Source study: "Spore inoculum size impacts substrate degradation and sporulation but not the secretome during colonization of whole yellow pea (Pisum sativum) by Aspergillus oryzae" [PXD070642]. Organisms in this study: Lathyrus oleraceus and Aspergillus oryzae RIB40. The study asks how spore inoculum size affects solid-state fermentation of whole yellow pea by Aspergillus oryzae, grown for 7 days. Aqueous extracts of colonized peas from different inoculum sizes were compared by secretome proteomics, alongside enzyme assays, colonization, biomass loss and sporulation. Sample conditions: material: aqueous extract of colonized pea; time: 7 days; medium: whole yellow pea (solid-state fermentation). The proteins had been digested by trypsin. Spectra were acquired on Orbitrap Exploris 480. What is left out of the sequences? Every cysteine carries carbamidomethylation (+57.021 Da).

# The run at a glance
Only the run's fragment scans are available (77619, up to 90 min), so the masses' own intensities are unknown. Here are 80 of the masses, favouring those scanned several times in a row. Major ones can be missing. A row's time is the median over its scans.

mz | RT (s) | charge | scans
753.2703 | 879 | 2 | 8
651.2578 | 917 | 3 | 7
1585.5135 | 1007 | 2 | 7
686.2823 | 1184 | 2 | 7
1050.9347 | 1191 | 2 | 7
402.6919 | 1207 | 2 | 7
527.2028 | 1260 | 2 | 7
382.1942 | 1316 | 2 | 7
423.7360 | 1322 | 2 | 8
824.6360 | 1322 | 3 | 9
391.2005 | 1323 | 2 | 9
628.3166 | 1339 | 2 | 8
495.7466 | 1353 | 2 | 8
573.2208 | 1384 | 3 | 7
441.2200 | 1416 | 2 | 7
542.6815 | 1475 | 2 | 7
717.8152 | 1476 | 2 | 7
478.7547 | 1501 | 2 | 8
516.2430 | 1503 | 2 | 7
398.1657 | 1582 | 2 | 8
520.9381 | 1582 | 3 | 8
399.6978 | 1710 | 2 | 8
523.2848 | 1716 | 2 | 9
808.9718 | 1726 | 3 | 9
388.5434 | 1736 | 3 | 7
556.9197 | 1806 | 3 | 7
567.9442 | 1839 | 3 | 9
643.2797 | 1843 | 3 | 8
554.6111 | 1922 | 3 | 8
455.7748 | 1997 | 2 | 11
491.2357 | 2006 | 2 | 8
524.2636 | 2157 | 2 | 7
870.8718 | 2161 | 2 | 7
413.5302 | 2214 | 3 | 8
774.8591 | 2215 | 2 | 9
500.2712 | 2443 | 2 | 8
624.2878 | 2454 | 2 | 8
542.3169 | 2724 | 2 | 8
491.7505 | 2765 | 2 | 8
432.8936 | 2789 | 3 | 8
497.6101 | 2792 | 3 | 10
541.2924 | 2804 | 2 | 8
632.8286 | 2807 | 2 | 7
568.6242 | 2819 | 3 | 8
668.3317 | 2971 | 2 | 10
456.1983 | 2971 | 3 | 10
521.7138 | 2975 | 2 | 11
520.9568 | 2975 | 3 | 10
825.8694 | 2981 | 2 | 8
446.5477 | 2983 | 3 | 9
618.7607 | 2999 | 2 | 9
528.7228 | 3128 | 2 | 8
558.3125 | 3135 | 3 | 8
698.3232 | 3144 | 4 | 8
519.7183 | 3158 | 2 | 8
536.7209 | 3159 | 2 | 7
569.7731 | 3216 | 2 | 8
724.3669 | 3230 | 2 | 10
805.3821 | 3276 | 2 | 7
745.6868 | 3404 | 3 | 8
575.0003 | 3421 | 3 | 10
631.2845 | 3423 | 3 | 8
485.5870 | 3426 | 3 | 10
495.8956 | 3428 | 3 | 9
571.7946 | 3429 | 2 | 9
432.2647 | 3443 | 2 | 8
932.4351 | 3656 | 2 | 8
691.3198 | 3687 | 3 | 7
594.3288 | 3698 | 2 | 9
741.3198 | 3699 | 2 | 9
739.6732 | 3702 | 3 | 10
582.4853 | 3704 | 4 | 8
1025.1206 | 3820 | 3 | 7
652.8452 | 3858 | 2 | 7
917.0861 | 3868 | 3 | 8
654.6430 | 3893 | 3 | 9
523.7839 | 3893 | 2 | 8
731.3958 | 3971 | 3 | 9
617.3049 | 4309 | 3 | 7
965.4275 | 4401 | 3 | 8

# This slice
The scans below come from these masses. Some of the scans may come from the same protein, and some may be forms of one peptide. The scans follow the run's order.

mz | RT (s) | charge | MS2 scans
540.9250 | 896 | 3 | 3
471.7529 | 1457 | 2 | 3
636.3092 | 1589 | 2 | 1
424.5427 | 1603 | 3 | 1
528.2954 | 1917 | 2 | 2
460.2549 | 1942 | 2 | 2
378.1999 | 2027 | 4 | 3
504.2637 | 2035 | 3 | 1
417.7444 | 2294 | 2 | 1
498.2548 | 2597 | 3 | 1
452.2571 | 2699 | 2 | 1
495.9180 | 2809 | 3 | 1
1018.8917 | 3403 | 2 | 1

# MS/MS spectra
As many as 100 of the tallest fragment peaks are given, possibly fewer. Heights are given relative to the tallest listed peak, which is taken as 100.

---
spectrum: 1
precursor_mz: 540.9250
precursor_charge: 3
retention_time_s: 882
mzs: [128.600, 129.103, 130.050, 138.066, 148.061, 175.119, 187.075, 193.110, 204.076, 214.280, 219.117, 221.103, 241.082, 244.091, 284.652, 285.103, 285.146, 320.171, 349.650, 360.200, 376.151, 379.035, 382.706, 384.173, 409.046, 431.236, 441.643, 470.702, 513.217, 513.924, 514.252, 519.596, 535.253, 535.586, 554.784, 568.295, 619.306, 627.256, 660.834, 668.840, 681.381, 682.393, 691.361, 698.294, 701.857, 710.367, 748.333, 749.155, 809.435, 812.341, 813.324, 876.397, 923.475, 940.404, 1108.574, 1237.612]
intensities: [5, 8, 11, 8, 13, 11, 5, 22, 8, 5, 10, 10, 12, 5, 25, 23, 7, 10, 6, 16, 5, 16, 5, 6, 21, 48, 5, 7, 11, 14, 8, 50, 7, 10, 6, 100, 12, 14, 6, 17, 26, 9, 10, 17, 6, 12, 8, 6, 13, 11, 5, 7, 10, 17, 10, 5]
Interpreted peaks:
- 175.119: y1 +R
- 360.200: y3 +AN
- 431.236: y4 +A
- 568.295: y5 +H
- 284.652: y5++
- 681.381: y6 +I
- 809.435: y7 +Q
- 923.475: y8 +N
- 1108.574: y10 +NA
- 554.784: y10++
- 1237.612: y11 +E
- 619.306: y11++
- 668.840: y12++ +V
- 285.103: b2 +HM(ox)
- 384.173: b3 +V
- 513.217: b4 +E
- 627.256: b5 +N
- 698.294: b6 +A
- 349.650: b6++
- 812.341: b7 +N
- 940.404: b8 +Q
- 470.702: b8++
- 221.103: b2-CH4SO
- 320.171: b3-CH4SO
- 876.397: b8-CH4SO
- 519.596: parent-CH4SO+++
- 535.253: parent-NH3+++
- 244.091: int. EN
- 376.151: int. M(ox)VE
- 535.586: parent-NH3+++ isotope
What it could be:
1) HM(ox)VENANQIHAANR 0.99
Protein: DNA, SC012 (AO090012000046, Q2UDS8)

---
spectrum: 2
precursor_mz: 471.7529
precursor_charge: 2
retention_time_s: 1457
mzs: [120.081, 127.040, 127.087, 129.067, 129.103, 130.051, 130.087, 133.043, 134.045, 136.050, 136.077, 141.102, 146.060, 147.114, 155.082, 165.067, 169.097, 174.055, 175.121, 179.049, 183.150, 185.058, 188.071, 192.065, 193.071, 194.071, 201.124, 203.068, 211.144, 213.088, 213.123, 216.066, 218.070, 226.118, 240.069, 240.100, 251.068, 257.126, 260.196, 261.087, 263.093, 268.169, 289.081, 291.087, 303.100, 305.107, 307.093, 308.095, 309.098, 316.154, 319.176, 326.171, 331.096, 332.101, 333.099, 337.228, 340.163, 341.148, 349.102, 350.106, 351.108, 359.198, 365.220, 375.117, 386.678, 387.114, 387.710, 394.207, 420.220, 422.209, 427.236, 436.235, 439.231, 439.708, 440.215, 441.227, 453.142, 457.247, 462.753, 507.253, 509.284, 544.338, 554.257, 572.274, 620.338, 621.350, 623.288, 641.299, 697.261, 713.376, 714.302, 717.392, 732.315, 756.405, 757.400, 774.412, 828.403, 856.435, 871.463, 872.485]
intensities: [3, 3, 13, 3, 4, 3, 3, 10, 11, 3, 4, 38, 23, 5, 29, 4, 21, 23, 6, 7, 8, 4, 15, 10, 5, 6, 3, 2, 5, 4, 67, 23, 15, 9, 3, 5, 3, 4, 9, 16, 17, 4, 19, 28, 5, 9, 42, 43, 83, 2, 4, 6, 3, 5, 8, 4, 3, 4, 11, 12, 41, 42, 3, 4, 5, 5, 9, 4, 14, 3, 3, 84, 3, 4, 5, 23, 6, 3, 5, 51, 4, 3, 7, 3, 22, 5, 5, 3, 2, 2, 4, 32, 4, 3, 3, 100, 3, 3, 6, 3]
Interpreted peaks:
- 175.121: y1 +R
- 319.176: y3 +SG
- 420.220: y4 +T
- 507.253: y5 +S
- 620.338: y6 +L
- 717.392: y7 +P
- 359.198: y7++
- 774.412: y8 +G
- 387.710: y8++
- 871.463: y9 +P
- 436.235: y9++
- 169.097: b2 +AP
- 226.118: b3 +G
- 756.405: y8-H2O
- 427.236: y9-H2O++
- 141.102: a2
- 462.753: parent-H2O++
- 268.169: int. GPL
- 365.220: int. PGPL
What it could be:
1) APGPLSTSGR 0.99
Protein: DNA, SC012 (AO090012000046, Q2UDS8)

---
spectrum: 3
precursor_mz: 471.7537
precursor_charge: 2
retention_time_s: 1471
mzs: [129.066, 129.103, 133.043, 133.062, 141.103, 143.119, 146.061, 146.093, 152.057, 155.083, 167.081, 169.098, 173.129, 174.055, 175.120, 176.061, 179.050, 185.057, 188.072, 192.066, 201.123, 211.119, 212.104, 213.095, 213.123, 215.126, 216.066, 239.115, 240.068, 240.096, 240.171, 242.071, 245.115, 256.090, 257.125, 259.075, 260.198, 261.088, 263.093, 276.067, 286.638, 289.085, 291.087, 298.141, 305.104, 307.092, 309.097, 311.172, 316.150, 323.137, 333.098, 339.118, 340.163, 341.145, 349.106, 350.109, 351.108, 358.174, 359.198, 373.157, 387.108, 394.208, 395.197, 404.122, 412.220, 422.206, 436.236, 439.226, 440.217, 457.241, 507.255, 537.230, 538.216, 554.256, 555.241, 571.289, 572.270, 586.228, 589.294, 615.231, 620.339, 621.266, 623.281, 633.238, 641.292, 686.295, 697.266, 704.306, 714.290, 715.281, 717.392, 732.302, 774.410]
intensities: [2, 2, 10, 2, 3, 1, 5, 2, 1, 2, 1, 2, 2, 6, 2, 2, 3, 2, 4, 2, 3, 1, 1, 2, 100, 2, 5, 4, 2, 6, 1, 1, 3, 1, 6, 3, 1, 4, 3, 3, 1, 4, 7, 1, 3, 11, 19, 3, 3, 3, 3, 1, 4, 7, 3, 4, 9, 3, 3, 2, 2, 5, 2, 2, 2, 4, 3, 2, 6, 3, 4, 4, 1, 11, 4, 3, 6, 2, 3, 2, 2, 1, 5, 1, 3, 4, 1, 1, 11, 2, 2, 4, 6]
Same precursor as scan 2 and at about the same time. Recurring here: scan 2's b2, y1, y5, y6, y7, y7++, y8 and y9++.
Interpreted peaks:
- 175.120: y1 +R
- 507.255: y5
- 620.339: y6 +L
- 717.392: y7 +P
- 359.198: y7++
- 774.410: y8 +G
- 436.236: y9++ +P
- 169.098: b2 +AP
- 141.103: a2
What it could be:
1) APGPLSTSGR 0.80
Protein: DNA, SC012 (AO090012000046, Q2UDS8), if the peptide is right

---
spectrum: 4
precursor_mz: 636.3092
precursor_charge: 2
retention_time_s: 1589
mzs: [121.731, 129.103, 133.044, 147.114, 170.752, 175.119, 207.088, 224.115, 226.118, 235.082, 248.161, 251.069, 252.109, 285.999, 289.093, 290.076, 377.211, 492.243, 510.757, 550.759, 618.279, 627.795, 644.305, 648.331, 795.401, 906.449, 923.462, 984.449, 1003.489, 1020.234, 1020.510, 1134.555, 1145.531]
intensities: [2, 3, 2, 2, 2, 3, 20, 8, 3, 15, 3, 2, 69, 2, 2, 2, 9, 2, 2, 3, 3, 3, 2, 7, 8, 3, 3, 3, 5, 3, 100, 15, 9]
Interpreted peaks:
- 175.119: y1 +R
- 377.211: y3 +TT
- 492.243: y4 +D
- 648.331: y6 +GV
- 795.401: y7 +F
- 923.462: y8 +Q
- 1020.510: y9 +P
- 510.757: y9++
- 1134.555: y10 +N
- 252.109: b2 +HN
- 1003.489: y9-NH3
- 235.082: b2-NH3
- 224.115: a2
- 627.795: parent-NH3++
- 226.118: int. PQ
- 644.305: int. PQFGVD
What it could be:
1) HNPQFGVDTTR 0.99
Protein: DNA, SC012 (AO090012000046, Q2UDS8)

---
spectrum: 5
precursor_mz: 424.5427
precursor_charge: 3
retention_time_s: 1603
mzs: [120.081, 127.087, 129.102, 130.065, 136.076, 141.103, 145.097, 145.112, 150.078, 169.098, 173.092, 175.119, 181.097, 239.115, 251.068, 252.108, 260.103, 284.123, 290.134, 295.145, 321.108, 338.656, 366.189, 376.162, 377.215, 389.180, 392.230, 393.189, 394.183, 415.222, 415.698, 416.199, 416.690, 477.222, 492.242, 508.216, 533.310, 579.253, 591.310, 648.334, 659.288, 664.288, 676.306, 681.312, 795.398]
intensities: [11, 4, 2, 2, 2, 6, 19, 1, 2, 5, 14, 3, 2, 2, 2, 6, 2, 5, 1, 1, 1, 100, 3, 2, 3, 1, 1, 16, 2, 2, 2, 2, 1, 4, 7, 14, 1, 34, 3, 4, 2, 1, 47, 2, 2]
The same neutral mass as scan 4, at another charge and at about the same time. Recurring here: scan 4's b2, y1, y3, y4, y6 and y7.
Interpreted peaks:
- 175.119: y1 +R
- 377.215: y3 +TT
- 492.242: y4 +D
- 591.310: y5 +V
- 648.334: y6 +G
- 795.398: y7 +F
- 252.108: b2 +HN
- 477.222: b4 +PQ
- 239.115: b4++
- 681.312: b6 +FG
- 664.288: b6-NH3
- 120.081: immonium F
What it could be:
1) HNPQFGVDTTR 0.90
Protein: DNA, SC012 (AO090012000046, Q2UDS8)

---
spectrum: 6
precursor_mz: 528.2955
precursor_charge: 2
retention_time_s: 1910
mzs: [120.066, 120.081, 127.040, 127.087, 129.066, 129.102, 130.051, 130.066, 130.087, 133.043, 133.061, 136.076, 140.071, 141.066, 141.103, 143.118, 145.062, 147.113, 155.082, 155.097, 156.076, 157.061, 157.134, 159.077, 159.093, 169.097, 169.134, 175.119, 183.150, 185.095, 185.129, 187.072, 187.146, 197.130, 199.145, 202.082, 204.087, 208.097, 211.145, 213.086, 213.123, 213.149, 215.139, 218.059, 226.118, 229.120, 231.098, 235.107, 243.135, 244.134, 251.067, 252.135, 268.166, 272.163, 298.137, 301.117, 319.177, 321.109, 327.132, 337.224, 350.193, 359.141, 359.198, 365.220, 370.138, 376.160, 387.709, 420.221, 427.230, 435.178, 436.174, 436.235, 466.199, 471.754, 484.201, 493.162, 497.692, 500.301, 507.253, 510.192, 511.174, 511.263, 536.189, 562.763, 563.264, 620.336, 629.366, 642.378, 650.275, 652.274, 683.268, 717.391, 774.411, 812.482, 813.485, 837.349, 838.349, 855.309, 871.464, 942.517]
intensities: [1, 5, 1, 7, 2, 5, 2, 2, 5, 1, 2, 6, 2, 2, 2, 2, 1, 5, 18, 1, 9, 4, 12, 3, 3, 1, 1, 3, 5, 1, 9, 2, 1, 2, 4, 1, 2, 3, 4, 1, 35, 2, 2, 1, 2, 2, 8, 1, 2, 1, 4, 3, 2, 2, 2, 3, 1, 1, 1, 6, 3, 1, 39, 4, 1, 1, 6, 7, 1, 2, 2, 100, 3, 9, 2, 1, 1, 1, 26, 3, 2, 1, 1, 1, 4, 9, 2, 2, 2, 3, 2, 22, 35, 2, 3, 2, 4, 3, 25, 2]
Against scan 2, the neutral mass is about 113.09 Da heavier. Recurring here: that scan's y5, y6, y7, y7++, y8, y8++, y9 and y9++.
Interpreted peaks:
- 175.119: y1 +R
- 420.221: y4 +TSG
- 507.253: y5 +S
- 620.336: y6 +L
- 717.391: y7 +P
- 359.198: y7++
- 774.411: y8 +G
- 387.709: y8++
- 871.464: y9 +P
- 436.235: y9++
- 471.754: y10++ +A
- 185.129: b2 +IA
- 350.193: y7-H2O++
- 427.230: y9-H2O++
- 157.134: a2
- 127.087: int. PG-CO
- 141.103: int. AP-CO
- 145.062: int. SG
- 155.082: int. PG
- 169.097: int. AP
- 183.150: int. PL-CO
- 211.145: int. PL
- 226.118: int. APG
- 252.135: int. PGP
- 268.166: int. GPL
- 365.220: int. PGPL
What it could be:
1) IAPGPLSTSGR 0.99
Protein: DNA, SC012 (AO090012000046, Q2UDS8)

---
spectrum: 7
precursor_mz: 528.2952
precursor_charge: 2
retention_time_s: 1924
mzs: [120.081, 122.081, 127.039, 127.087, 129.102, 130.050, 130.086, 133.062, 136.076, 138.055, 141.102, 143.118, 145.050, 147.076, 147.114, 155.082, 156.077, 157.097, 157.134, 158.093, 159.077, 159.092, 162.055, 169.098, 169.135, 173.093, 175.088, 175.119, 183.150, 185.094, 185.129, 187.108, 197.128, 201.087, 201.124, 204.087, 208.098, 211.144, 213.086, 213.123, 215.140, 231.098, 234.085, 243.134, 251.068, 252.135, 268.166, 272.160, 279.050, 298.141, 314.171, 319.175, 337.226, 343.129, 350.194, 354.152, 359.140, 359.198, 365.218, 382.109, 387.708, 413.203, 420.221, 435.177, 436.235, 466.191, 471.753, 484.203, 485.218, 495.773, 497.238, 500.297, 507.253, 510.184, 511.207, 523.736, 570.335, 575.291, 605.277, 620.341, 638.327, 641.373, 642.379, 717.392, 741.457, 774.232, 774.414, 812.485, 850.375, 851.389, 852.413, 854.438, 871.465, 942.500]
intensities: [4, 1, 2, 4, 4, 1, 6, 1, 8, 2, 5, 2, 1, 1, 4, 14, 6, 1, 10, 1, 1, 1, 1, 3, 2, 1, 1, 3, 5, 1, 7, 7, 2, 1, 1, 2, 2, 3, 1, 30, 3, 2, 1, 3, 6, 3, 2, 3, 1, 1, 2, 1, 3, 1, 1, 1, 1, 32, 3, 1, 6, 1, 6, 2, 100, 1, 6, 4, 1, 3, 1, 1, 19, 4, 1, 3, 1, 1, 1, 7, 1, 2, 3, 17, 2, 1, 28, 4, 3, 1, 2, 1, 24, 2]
The same precursor as scan 6 and at about the same time. Shared peaks include scan 6's y6, y7, y7++, y8, y8++, y9, y9++ and y10++.
Interpreted peaks:
- 175.119: y1 +R
- 319.175: y3 +SG
- 420.221: y4 +T
- 507.253: y5 +S
- 620.341: y6 +L
- 717.392: y7 +P
- 359.198: y7++
- 774.414: y8 +G
- 387.708: y8++
- 871.465: y9 +P
- 436.235: y9++
- 942.500: y10 +A
- 471.753: y10++
- 185.129: b2 +IA
- 158.093: y1-NH3
- 350.194: y7-H2O++
- 854.438: y9-NH3
- 157.134: a2
- 127.087: int. PG-CO
- 141.102: int. AP-CO
- 155.082: int. PG
- 169.098: int. AP
- 183.150: int. PL-CO
- 201.124: int. LS
- 211.144: int. PL
- 252.135: int. PGP
- 268.166: int. GPL
- 365.218: int. PGPL
What it could be:
1) IAPGPLSTSGR 0.99
Protein: DNA, SC012 (AO090012000046, Q2UDS8)

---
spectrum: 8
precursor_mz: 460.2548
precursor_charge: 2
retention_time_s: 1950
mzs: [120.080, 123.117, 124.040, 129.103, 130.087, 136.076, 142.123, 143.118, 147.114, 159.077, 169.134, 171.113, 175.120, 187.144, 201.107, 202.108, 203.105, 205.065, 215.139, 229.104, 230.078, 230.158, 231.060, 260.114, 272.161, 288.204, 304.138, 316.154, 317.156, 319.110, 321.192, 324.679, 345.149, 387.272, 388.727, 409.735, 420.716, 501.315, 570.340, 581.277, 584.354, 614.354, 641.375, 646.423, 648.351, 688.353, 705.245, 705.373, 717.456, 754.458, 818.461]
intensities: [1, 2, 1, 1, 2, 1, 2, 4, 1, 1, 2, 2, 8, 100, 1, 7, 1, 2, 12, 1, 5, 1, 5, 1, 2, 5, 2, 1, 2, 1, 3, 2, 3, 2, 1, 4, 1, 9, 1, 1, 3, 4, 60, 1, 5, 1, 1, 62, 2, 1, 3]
Interpreted peaks:
- 175.120: y1 +R
- 288.204: y2 +I
- 387.272: y3 +V
- 501.315: y4 +N
- 648.351: y5 +M(ox)
- 324.679: y5++
- 705.373: y6 +G
- 818.461: y7 +L
- 409.735: y7++
- 215.139: b2 +TL
- 272.161: b3 +G
- 584.354: y5-CH4SO
- 641.375: y6-CH4SO
- 688.353: y6-NH3
- 754.458: y7-CH4SO
- 187.144: a2
- 143.118: int. LG-CO
- 171.113: int. LG
- 205.065: int. GM(ox)
- 319.110: int. GM(ox)N
What it could be:
1) TLGM(ox)NVIR 0.99
Protein: DNA, SC012 (AO090012000046, Q2UDS8)

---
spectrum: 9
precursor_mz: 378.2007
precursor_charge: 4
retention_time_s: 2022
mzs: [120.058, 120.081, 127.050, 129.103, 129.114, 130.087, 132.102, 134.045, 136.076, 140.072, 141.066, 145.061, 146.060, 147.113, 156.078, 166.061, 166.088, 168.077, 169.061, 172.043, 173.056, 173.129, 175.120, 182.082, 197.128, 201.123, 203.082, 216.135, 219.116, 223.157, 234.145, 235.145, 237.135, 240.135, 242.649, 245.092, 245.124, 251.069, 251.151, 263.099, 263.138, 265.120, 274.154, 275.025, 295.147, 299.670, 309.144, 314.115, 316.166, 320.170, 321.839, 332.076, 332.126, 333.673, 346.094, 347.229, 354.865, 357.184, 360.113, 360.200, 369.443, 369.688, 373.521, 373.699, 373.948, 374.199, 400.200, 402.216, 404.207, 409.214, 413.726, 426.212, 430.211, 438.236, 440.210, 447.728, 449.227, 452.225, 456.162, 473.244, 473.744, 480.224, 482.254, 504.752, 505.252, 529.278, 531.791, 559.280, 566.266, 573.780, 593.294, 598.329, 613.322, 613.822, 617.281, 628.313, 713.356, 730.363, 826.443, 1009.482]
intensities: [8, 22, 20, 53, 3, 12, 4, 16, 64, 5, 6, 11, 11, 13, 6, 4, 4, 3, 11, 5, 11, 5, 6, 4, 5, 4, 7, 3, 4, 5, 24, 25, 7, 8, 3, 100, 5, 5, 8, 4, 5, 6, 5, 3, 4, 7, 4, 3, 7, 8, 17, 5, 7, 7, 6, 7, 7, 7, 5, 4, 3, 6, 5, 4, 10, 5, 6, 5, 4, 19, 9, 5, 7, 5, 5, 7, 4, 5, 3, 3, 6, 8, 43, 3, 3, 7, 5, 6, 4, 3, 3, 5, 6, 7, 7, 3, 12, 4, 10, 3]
Interpreted peaks:
- 147.113: y1 +K
- 234.145: y2 +S
- 347.229: y3 +I
- 242.649: y4++ +H
- 598.329: y5 +N
- 299.670: y5++
- 713.356: y6 +D
- 357.184: y6++
- 826.443: y7 +L
- 413.726: y7++
- 482.254: y8++ +H
- 321.839: y8+++
- 531.791: y9++ +V
- 354.865: y9+++
- 613.322: y10++ +Y
- 409.214: y10+++
- 129.103: y1-H2O
- 130.087: y1-NH3
- 216.135: y2-H2O
- 473.244: y8-H2O++
- 473.744: y8-NH3++
- 168.077: b2-H2O
- 169.061: b2-NH3
- 430.211: b4-H2O
- 529.278: b5-H2O
- 333.673: b6-H2O++
- 447.728: b8-H2O++
- 1009.482: b9-NH3
- 504.752: b9-H2O++
- 373.699: parent-H2O++++
- 373.948: parent-NH3++++
- 400.200: int. YVH
- 452.225: int. NHIS
- 480.224: int. HLDN
- 136.076: immonium Y
- 374.199: parent-NH3++++ isotope
- 505.252: b9-H2O++ isotope
- 613.822: y10++ isotope
What it could be:
1) QGVYVHLDNHISK 0.99
Protein: DNA, SC012 (AO090012000046, Q2UDS8)

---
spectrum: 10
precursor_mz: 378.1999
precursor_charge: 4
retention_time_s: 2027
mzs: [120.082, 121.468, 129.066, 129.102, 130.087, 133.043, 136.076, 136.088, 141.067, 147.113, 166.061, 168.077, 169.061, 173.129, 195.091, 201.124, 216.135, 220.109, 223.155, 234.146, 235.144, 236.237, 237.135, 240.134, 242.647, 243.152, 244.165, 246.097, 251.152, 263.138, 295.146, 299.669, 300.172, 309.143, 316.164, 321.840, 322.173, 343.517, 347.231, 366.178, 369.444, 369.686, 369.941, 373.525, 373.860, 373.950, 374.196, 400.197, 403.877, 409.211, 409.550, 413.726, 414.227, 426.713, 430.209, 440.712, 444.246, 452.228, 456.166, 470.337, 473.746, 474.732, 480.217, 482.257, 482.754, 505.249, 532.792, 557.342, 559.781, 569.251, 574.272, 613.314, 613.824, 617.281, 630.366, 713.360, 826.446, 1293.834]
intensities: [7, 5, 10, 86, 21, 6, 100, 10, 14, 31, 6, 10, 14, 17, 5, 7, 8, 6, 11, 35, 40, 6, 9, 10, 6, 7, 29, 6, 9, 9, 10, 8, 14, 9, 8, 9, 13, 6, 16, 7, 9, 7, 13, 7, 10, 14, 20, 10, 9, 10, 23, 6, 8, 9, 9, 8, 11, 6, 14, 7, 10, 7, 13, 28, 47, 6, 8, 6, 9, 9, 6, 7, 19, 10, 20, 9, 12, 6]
The same precursor as scan 9 and at about the same time. Recurring here: scan 9's y5++, y6, y7, y7++, y8++, y8+++, y10++ and y10+++.
Interpreted peaks:
- 147.113: y1 +K
- 234.146: y2 +S
- 347.231: y3 +I
- 242.647: y4++ +H
- 299.669: y5++ +N
- 713.360: y6 +D
- 826.446: y7 +L
- 413.726: y7++
- 482.257: y8++ +H
- 321.840: y8+++
- 613.314: y10++ +YV
- 409.211: y10+++
- 129.102: y1-H2O
- 130.087: y1-NH3
- 216.135: y2-H2O
- 473.746: y8-NH3++
- 168.077: b2-H2O
- 169.061: b2-NH3
- 430.209: b4-H2O
- 505.249: b9-NH3++
- 373.950: parent-NH3++++
- 366.178: int. HLD
- 400.197: int. YVH
- 452.228: int. NHIS
- 136.076: immonium Y
What it could be:
1) QGVYVHLDNHISK 0.99
Protein: DNA, SC012 (AO090012000046, Q2UDS8)

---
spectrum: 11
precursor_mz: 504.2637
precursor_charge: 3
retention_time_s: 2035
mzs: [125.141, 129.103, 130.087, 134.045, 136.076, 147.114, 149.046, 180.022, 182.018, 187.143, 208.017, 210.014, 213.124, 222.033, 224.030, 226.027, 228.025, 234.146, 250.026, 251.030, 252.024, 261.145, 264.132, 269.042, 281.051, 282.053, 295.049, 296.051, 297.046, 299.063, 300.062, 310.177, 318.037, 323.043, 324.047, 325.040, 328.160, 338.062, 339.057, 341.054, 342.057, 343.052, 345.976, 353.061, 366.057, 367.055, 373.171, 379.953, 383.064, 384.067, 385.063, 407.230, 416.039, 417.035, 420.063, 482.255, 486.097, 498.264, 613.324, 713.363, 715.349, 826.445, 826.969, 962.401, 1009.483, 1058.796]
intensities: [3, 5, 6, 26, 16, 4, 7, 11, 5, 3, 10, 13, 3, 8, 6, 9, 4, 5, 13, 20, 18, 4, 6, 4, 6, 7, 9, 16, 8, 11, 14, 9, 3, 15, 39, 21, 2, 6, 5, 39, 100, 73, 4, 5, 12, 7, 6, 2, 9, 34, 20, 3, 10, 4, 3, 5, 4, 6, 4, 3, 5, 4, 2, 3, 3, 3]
Interpreted peaks:
- 147.114: y1 +K
- 234.146: y2 +S
- 713.363: y6
- 826.445: y7 +L
- 482.255: y8++ +H
- 613.324: y10++ +YV
- 129.103: y1-H2O
- 130.087: y1-NH3
- 1009.483: b9-NH3
- 498.264: parent-NH3+++
- 136.076: immonium Y
What it could be:
1) QGVYVHLDNHISK isolated at M+1 0.75
Protein: DNA, SC012 (AO090012000046, Q2UDS8), if the peptide is right

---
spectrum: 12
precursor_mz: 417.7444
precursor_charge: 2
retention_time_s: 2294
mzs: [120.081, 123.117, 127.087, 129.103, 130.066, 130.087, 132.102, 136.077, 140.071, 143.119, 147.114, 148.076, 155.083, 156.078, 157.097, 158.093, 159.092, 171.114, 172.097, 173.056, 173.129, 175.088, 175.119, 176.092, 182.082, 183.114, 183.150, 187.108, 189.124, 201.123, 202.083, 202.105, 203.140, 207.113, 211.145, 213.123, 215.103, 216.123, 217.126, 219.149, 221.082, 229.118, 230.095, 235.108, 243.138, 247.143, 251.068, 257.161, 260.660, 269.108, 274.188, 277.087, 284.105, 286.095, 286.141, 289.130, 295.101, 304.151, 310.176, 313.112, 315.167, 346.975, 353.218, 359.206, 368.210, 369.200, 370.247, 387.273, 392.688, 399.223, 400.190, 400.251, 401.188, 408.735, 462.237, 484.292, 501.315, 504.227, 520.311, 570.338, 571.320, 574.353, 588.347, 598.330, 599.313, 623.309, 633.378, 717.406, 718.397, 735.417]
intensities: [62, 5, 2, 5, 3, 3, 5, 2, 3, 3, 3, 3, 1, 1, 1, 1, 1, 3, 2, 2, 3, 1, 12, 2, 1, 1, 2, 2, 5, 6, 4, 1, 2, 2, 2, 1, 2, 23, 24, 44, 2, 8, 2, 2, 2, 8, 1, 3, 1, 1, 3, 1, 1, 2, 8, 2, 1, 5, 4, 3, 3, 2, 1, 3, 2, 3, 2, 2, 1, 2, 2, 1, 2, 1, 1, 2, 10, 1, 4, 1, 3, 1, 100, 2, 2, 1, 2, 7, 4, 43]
Interpreted peaks:
- 175.119: y1 +R
- 274.188: y2 +V
- 387.273: y3 +I
- 501.315: y4 +N
- 588.347: y5 +S
- 735.417: y6 +F
- 368.210: y6++
- 247.143: b2 +VF
- 158.093: y1-NH3
- 257.161: y2-NH3
- 370.247: y3-NH3
- 484.292: y4-NH3
- 570.338: y5-H2O
- 571.320: y5-NH3
- 717.406: y6-H2O
- 718.397: y6-NH3
- 359.206: y6-H2O++
- 219.149: a2
- 408.735: parent-H2O++
- 202.083: int. SN
- 207.113: int. FS-CO
- 235.108: int. FS
- 315.167: int. SNI
- 462.237: int. FSNI
- 120.081: immonium F
What it could be:
1) VFSNIVR 0.99
Protein: DNA, SC012 (AO090012000046, Q2UDS8)

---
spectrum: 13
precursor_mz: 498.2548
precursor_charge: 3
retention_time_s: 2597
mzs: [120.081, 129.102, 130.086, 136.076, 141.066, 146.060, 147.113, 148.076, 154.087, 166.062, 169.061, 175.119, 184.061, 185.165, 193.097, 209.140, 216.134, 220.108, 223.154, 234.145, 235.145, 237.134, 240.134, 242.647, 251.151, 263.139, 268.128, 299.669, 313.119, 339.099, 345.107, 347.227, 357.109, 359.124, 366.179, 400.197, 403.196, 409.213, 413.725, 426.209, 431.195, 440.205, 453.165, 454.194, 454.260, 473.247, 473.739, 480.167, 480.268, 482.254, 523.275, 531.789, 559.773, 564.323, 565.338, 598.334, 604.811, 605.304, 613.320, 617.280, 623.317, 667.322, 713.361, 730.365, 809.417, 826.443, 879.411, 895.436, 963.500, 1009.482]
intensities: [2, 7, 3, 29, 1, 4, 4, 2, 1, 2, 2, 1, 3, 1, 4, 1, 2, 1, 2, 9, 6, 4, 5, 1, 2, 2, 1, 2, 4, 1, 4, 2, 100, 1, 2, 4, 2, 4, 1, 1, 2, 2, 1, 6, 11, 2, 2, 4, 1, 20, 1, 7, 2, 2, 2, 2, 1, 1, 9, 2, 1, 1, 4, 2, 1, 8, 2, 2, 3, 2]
Relative to scan 10, this peptide measures about 17.03 Da lighter. Recurring here: scan 10's y4++, y5++, y6, y7, y7++, y8++, y10++ and y10+++.
Interpreted peaks:
- 147.113: y1 +K
- 234.145: y2 +S
- 347.227: y3 +I
- 242.647: y4++ +H
- 598.334: y5 +N
- 299.669: y5++
- 713.361: y6 +D
- 826.443: y7 +L
- 413.725: y7++
- 963.500: y8 +H
- 482.254: y8++
- 531.789: y9++ +V
- 613.320: y10++ +Y
- 409.213: y10+++
- 169.061: b2 +(pyro)-QG
- 268.128: b3 +V
- 431.195: b4 +Y
- 667.322: b6 +VH
- 895.436: b8 +LD
- 1009.482: b9 +N
- 129.102: y1-H2O
- 130.086: y1-NH3
- 216.134: y2-H2O
- 809.417: y7-NH3
- 473.247: y8-H2O++
- 473.739: y8-NH3++
- 523.275: y9-NH3++
- 604.811: y10-NH3++
- 141.066: a2
- 240.134: a3
- 403.196: a4
- 366.179: int. HLD
- 400.197: int. YVH
- 136.076: immonium Y
What it could be:
1) (pyro)-QGVYVHLDNHISK 0.99
Protein: DNA, SC012 (AO090012000046, Q2UDS8)

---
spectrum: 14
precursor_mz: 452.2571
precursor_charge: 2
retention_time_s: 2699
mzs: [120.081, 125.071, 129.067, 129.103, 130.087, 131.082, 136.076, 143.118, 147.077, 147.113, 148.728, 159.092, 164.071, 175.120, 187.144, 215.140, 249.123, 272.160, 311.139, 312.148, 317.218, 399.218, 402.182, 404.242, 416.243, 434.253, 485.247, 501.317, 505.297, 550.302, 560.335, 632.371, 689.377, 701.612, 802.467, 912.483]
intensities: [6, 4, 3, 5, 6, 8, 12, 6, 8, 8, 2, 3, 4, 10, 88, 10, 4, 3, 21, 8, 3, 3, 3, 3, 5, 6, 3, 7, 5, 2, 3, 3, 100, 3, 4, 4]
Against scan 8, this peptide measures about 16.00 Da lighter. Shared peaks include that scan's b2, b3, y1 and y4. Shifted by that mass: that scan's y6 to 689.377, y7 to 802.467.
Interpreted peaks:
- 175.120: y1 +R
- 501.317: y4 +NVI
- 689.377: y6 +GM
- 802.467: y7 +L
- 215.140: b2 +TL
- 272.160: b3 +G
- 187.144: a2
- 402.182: int. GMNV
What it could be:
1) TLGMNVIR 0.95
Protein: DNA, SC012 (AO090012000046, Q2UDS8)

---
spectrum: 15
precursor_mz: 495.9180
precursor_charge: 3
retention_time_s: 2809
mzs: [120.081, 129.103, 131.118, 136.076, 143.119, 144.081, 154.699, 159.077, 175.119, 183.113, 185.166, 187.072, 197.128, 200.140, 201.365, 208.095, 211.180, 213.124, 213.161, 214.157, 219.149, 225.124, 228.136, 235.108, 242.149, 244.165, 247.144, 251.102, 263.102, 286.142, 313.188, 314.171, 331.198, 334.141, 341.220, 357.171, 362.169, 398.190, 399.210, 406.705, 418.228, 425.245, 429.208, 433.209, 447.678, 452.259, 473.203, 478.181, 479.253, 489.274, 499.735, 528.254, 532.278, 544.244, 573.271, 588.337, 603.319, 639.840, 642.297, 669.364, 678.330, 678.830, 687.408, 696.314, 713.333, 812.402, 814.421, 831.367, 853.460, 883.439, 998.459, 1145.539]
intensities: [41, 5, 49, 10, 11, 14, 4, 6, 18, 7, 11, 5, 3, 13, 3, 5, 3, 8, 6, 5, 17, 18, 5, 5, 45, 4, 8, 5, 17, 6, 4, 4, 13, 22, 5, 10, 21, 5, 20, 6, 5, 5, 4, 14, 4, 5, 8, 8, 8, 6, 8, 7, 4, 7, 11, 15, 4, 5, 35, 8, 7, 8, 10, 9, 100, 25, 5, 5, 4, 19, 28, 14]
Interpreted peaks:
- 175.119: y1 +R
- 399.210: y3 +SH
- 528.254: y4 +E
- 642.297: y5 +N
- 713.333: y6 +A
- 357.171: y6++
- 812.402: y7 +V
- 406.705: y7++
- 883.439: y8 +A
- 998.459: y9 +D
- 499.735: y9++
- 1145.539: y10 +F
- 573.271: y10++
- 242.149: b2 +LQ
- 341.220: b3 +V
- 603.319: b5 +FD
- 696.314: y6-NH3
- 398.190: y7-NH3++
- 225.124: b2-NH3
- 214.157: a2
- 159.077: int. DA-CO
- 187.072: int. DA
- 200.140: int. QV-CO
- 219.149: int. VF-CO
- 228.136: int. QV
- 235.108: int. FD-CO
- 247.144: int. VF
- 263.102: int. FD
- 286.142: int. DAV
- 334.141: int. FDA
- 362.169: int. VFD
- 433.209: int. VFDA
- 120.081: immonium F
What it could be:
1) LQVFDAVANESHR 0.99
Protein: DNA, SC012 (AO090012000046, Q2UDS8)

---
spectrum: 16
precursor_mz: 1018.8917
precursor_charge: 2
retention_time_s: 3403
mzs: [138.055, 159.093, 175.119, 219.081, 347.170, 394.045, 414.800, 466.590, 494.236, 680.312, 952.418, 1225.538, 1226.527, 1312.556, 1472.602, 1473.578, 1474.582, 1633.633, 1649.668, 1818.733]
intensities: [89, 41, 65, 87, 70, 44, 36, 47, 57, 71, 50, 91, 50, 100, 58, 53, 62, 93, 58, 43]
Interpreted peaks:
- 175.119: y1 +R
- 347.170: y3 +GD
- 494.236: y4 +F
- 680.312: y5 +W
- 952.418: y8 +GNT
- 1225.538: y11 +GTD
- 1312.556: y12 +S
- 1472.602: y13 +C
- 219.081: b2 +AM(ox)
- 159.093: immonium W
What it could be:
1) AM(ox)WCCSGTDGNTWFGDR 0.99
Protein: DNA, SC012 (AO090012000046, Q2UDS8)

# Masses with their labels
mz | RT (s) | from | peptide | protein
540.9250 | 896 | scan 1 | HM(ox)VENANQIHAANR | DNA, SC012 (Q2UDS8)
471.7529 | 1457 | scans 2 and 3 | APGPLSTSGR | DNA, SC012 (Q2UDS8)
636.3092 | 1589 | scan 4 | HNPQFGVDTTR | DNA, SC012 (Q2UDS8)
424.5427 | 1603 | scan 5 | HNPQFGVDTTR | DNA, SC012 (Q2UDS8)
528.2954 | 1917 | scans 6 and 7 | IAPGPLSTSGR | DNA, SC012 (Q2UDS8)
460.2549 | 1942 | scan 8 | TLGM(ox)NVIR | DNA, SC012 (Q2UDS8)
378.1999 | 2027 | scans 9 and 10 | QGVYVHLDNHISK | DNA, SC012 (Q2UDS8)
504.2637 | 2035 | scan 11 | QGVYVHLDNHISK isolated at M+1 (uncertain) | DNA, SC012 (Q2UDS8), if the peptide is right
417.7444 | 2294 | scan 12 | VFSNIVR | DNA, SC012 (Q2UDS8)
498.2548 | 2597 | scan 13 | (pyro)-QGVYVHLDNHISK | DNA, SC012 (Q2UDS8)
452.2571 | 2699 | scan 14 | TLGMNVIR | DNA, SC012 (Q2UDS8)
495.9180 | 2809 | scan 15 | LQVFDAVANESHR | DNA, SC012 (Q2UDS8)
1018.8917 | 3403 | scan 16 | AM(ox)WCCSGTDGNTWFGDR | DNA, SC012 (Q2UDS8)

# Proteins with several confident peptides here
- Scans 1, 2, 4, 5, 6, 7, 8, 9, 10, 12, 13, 14, 15 and 16: 9 peptides of DNA, SC012 (AO090012000046, Q2UDS8). These scans cover residues 21-31, 74-81, 117-177 and 250-263 of its 430 residues. Scans 3 and 11 may belong here too.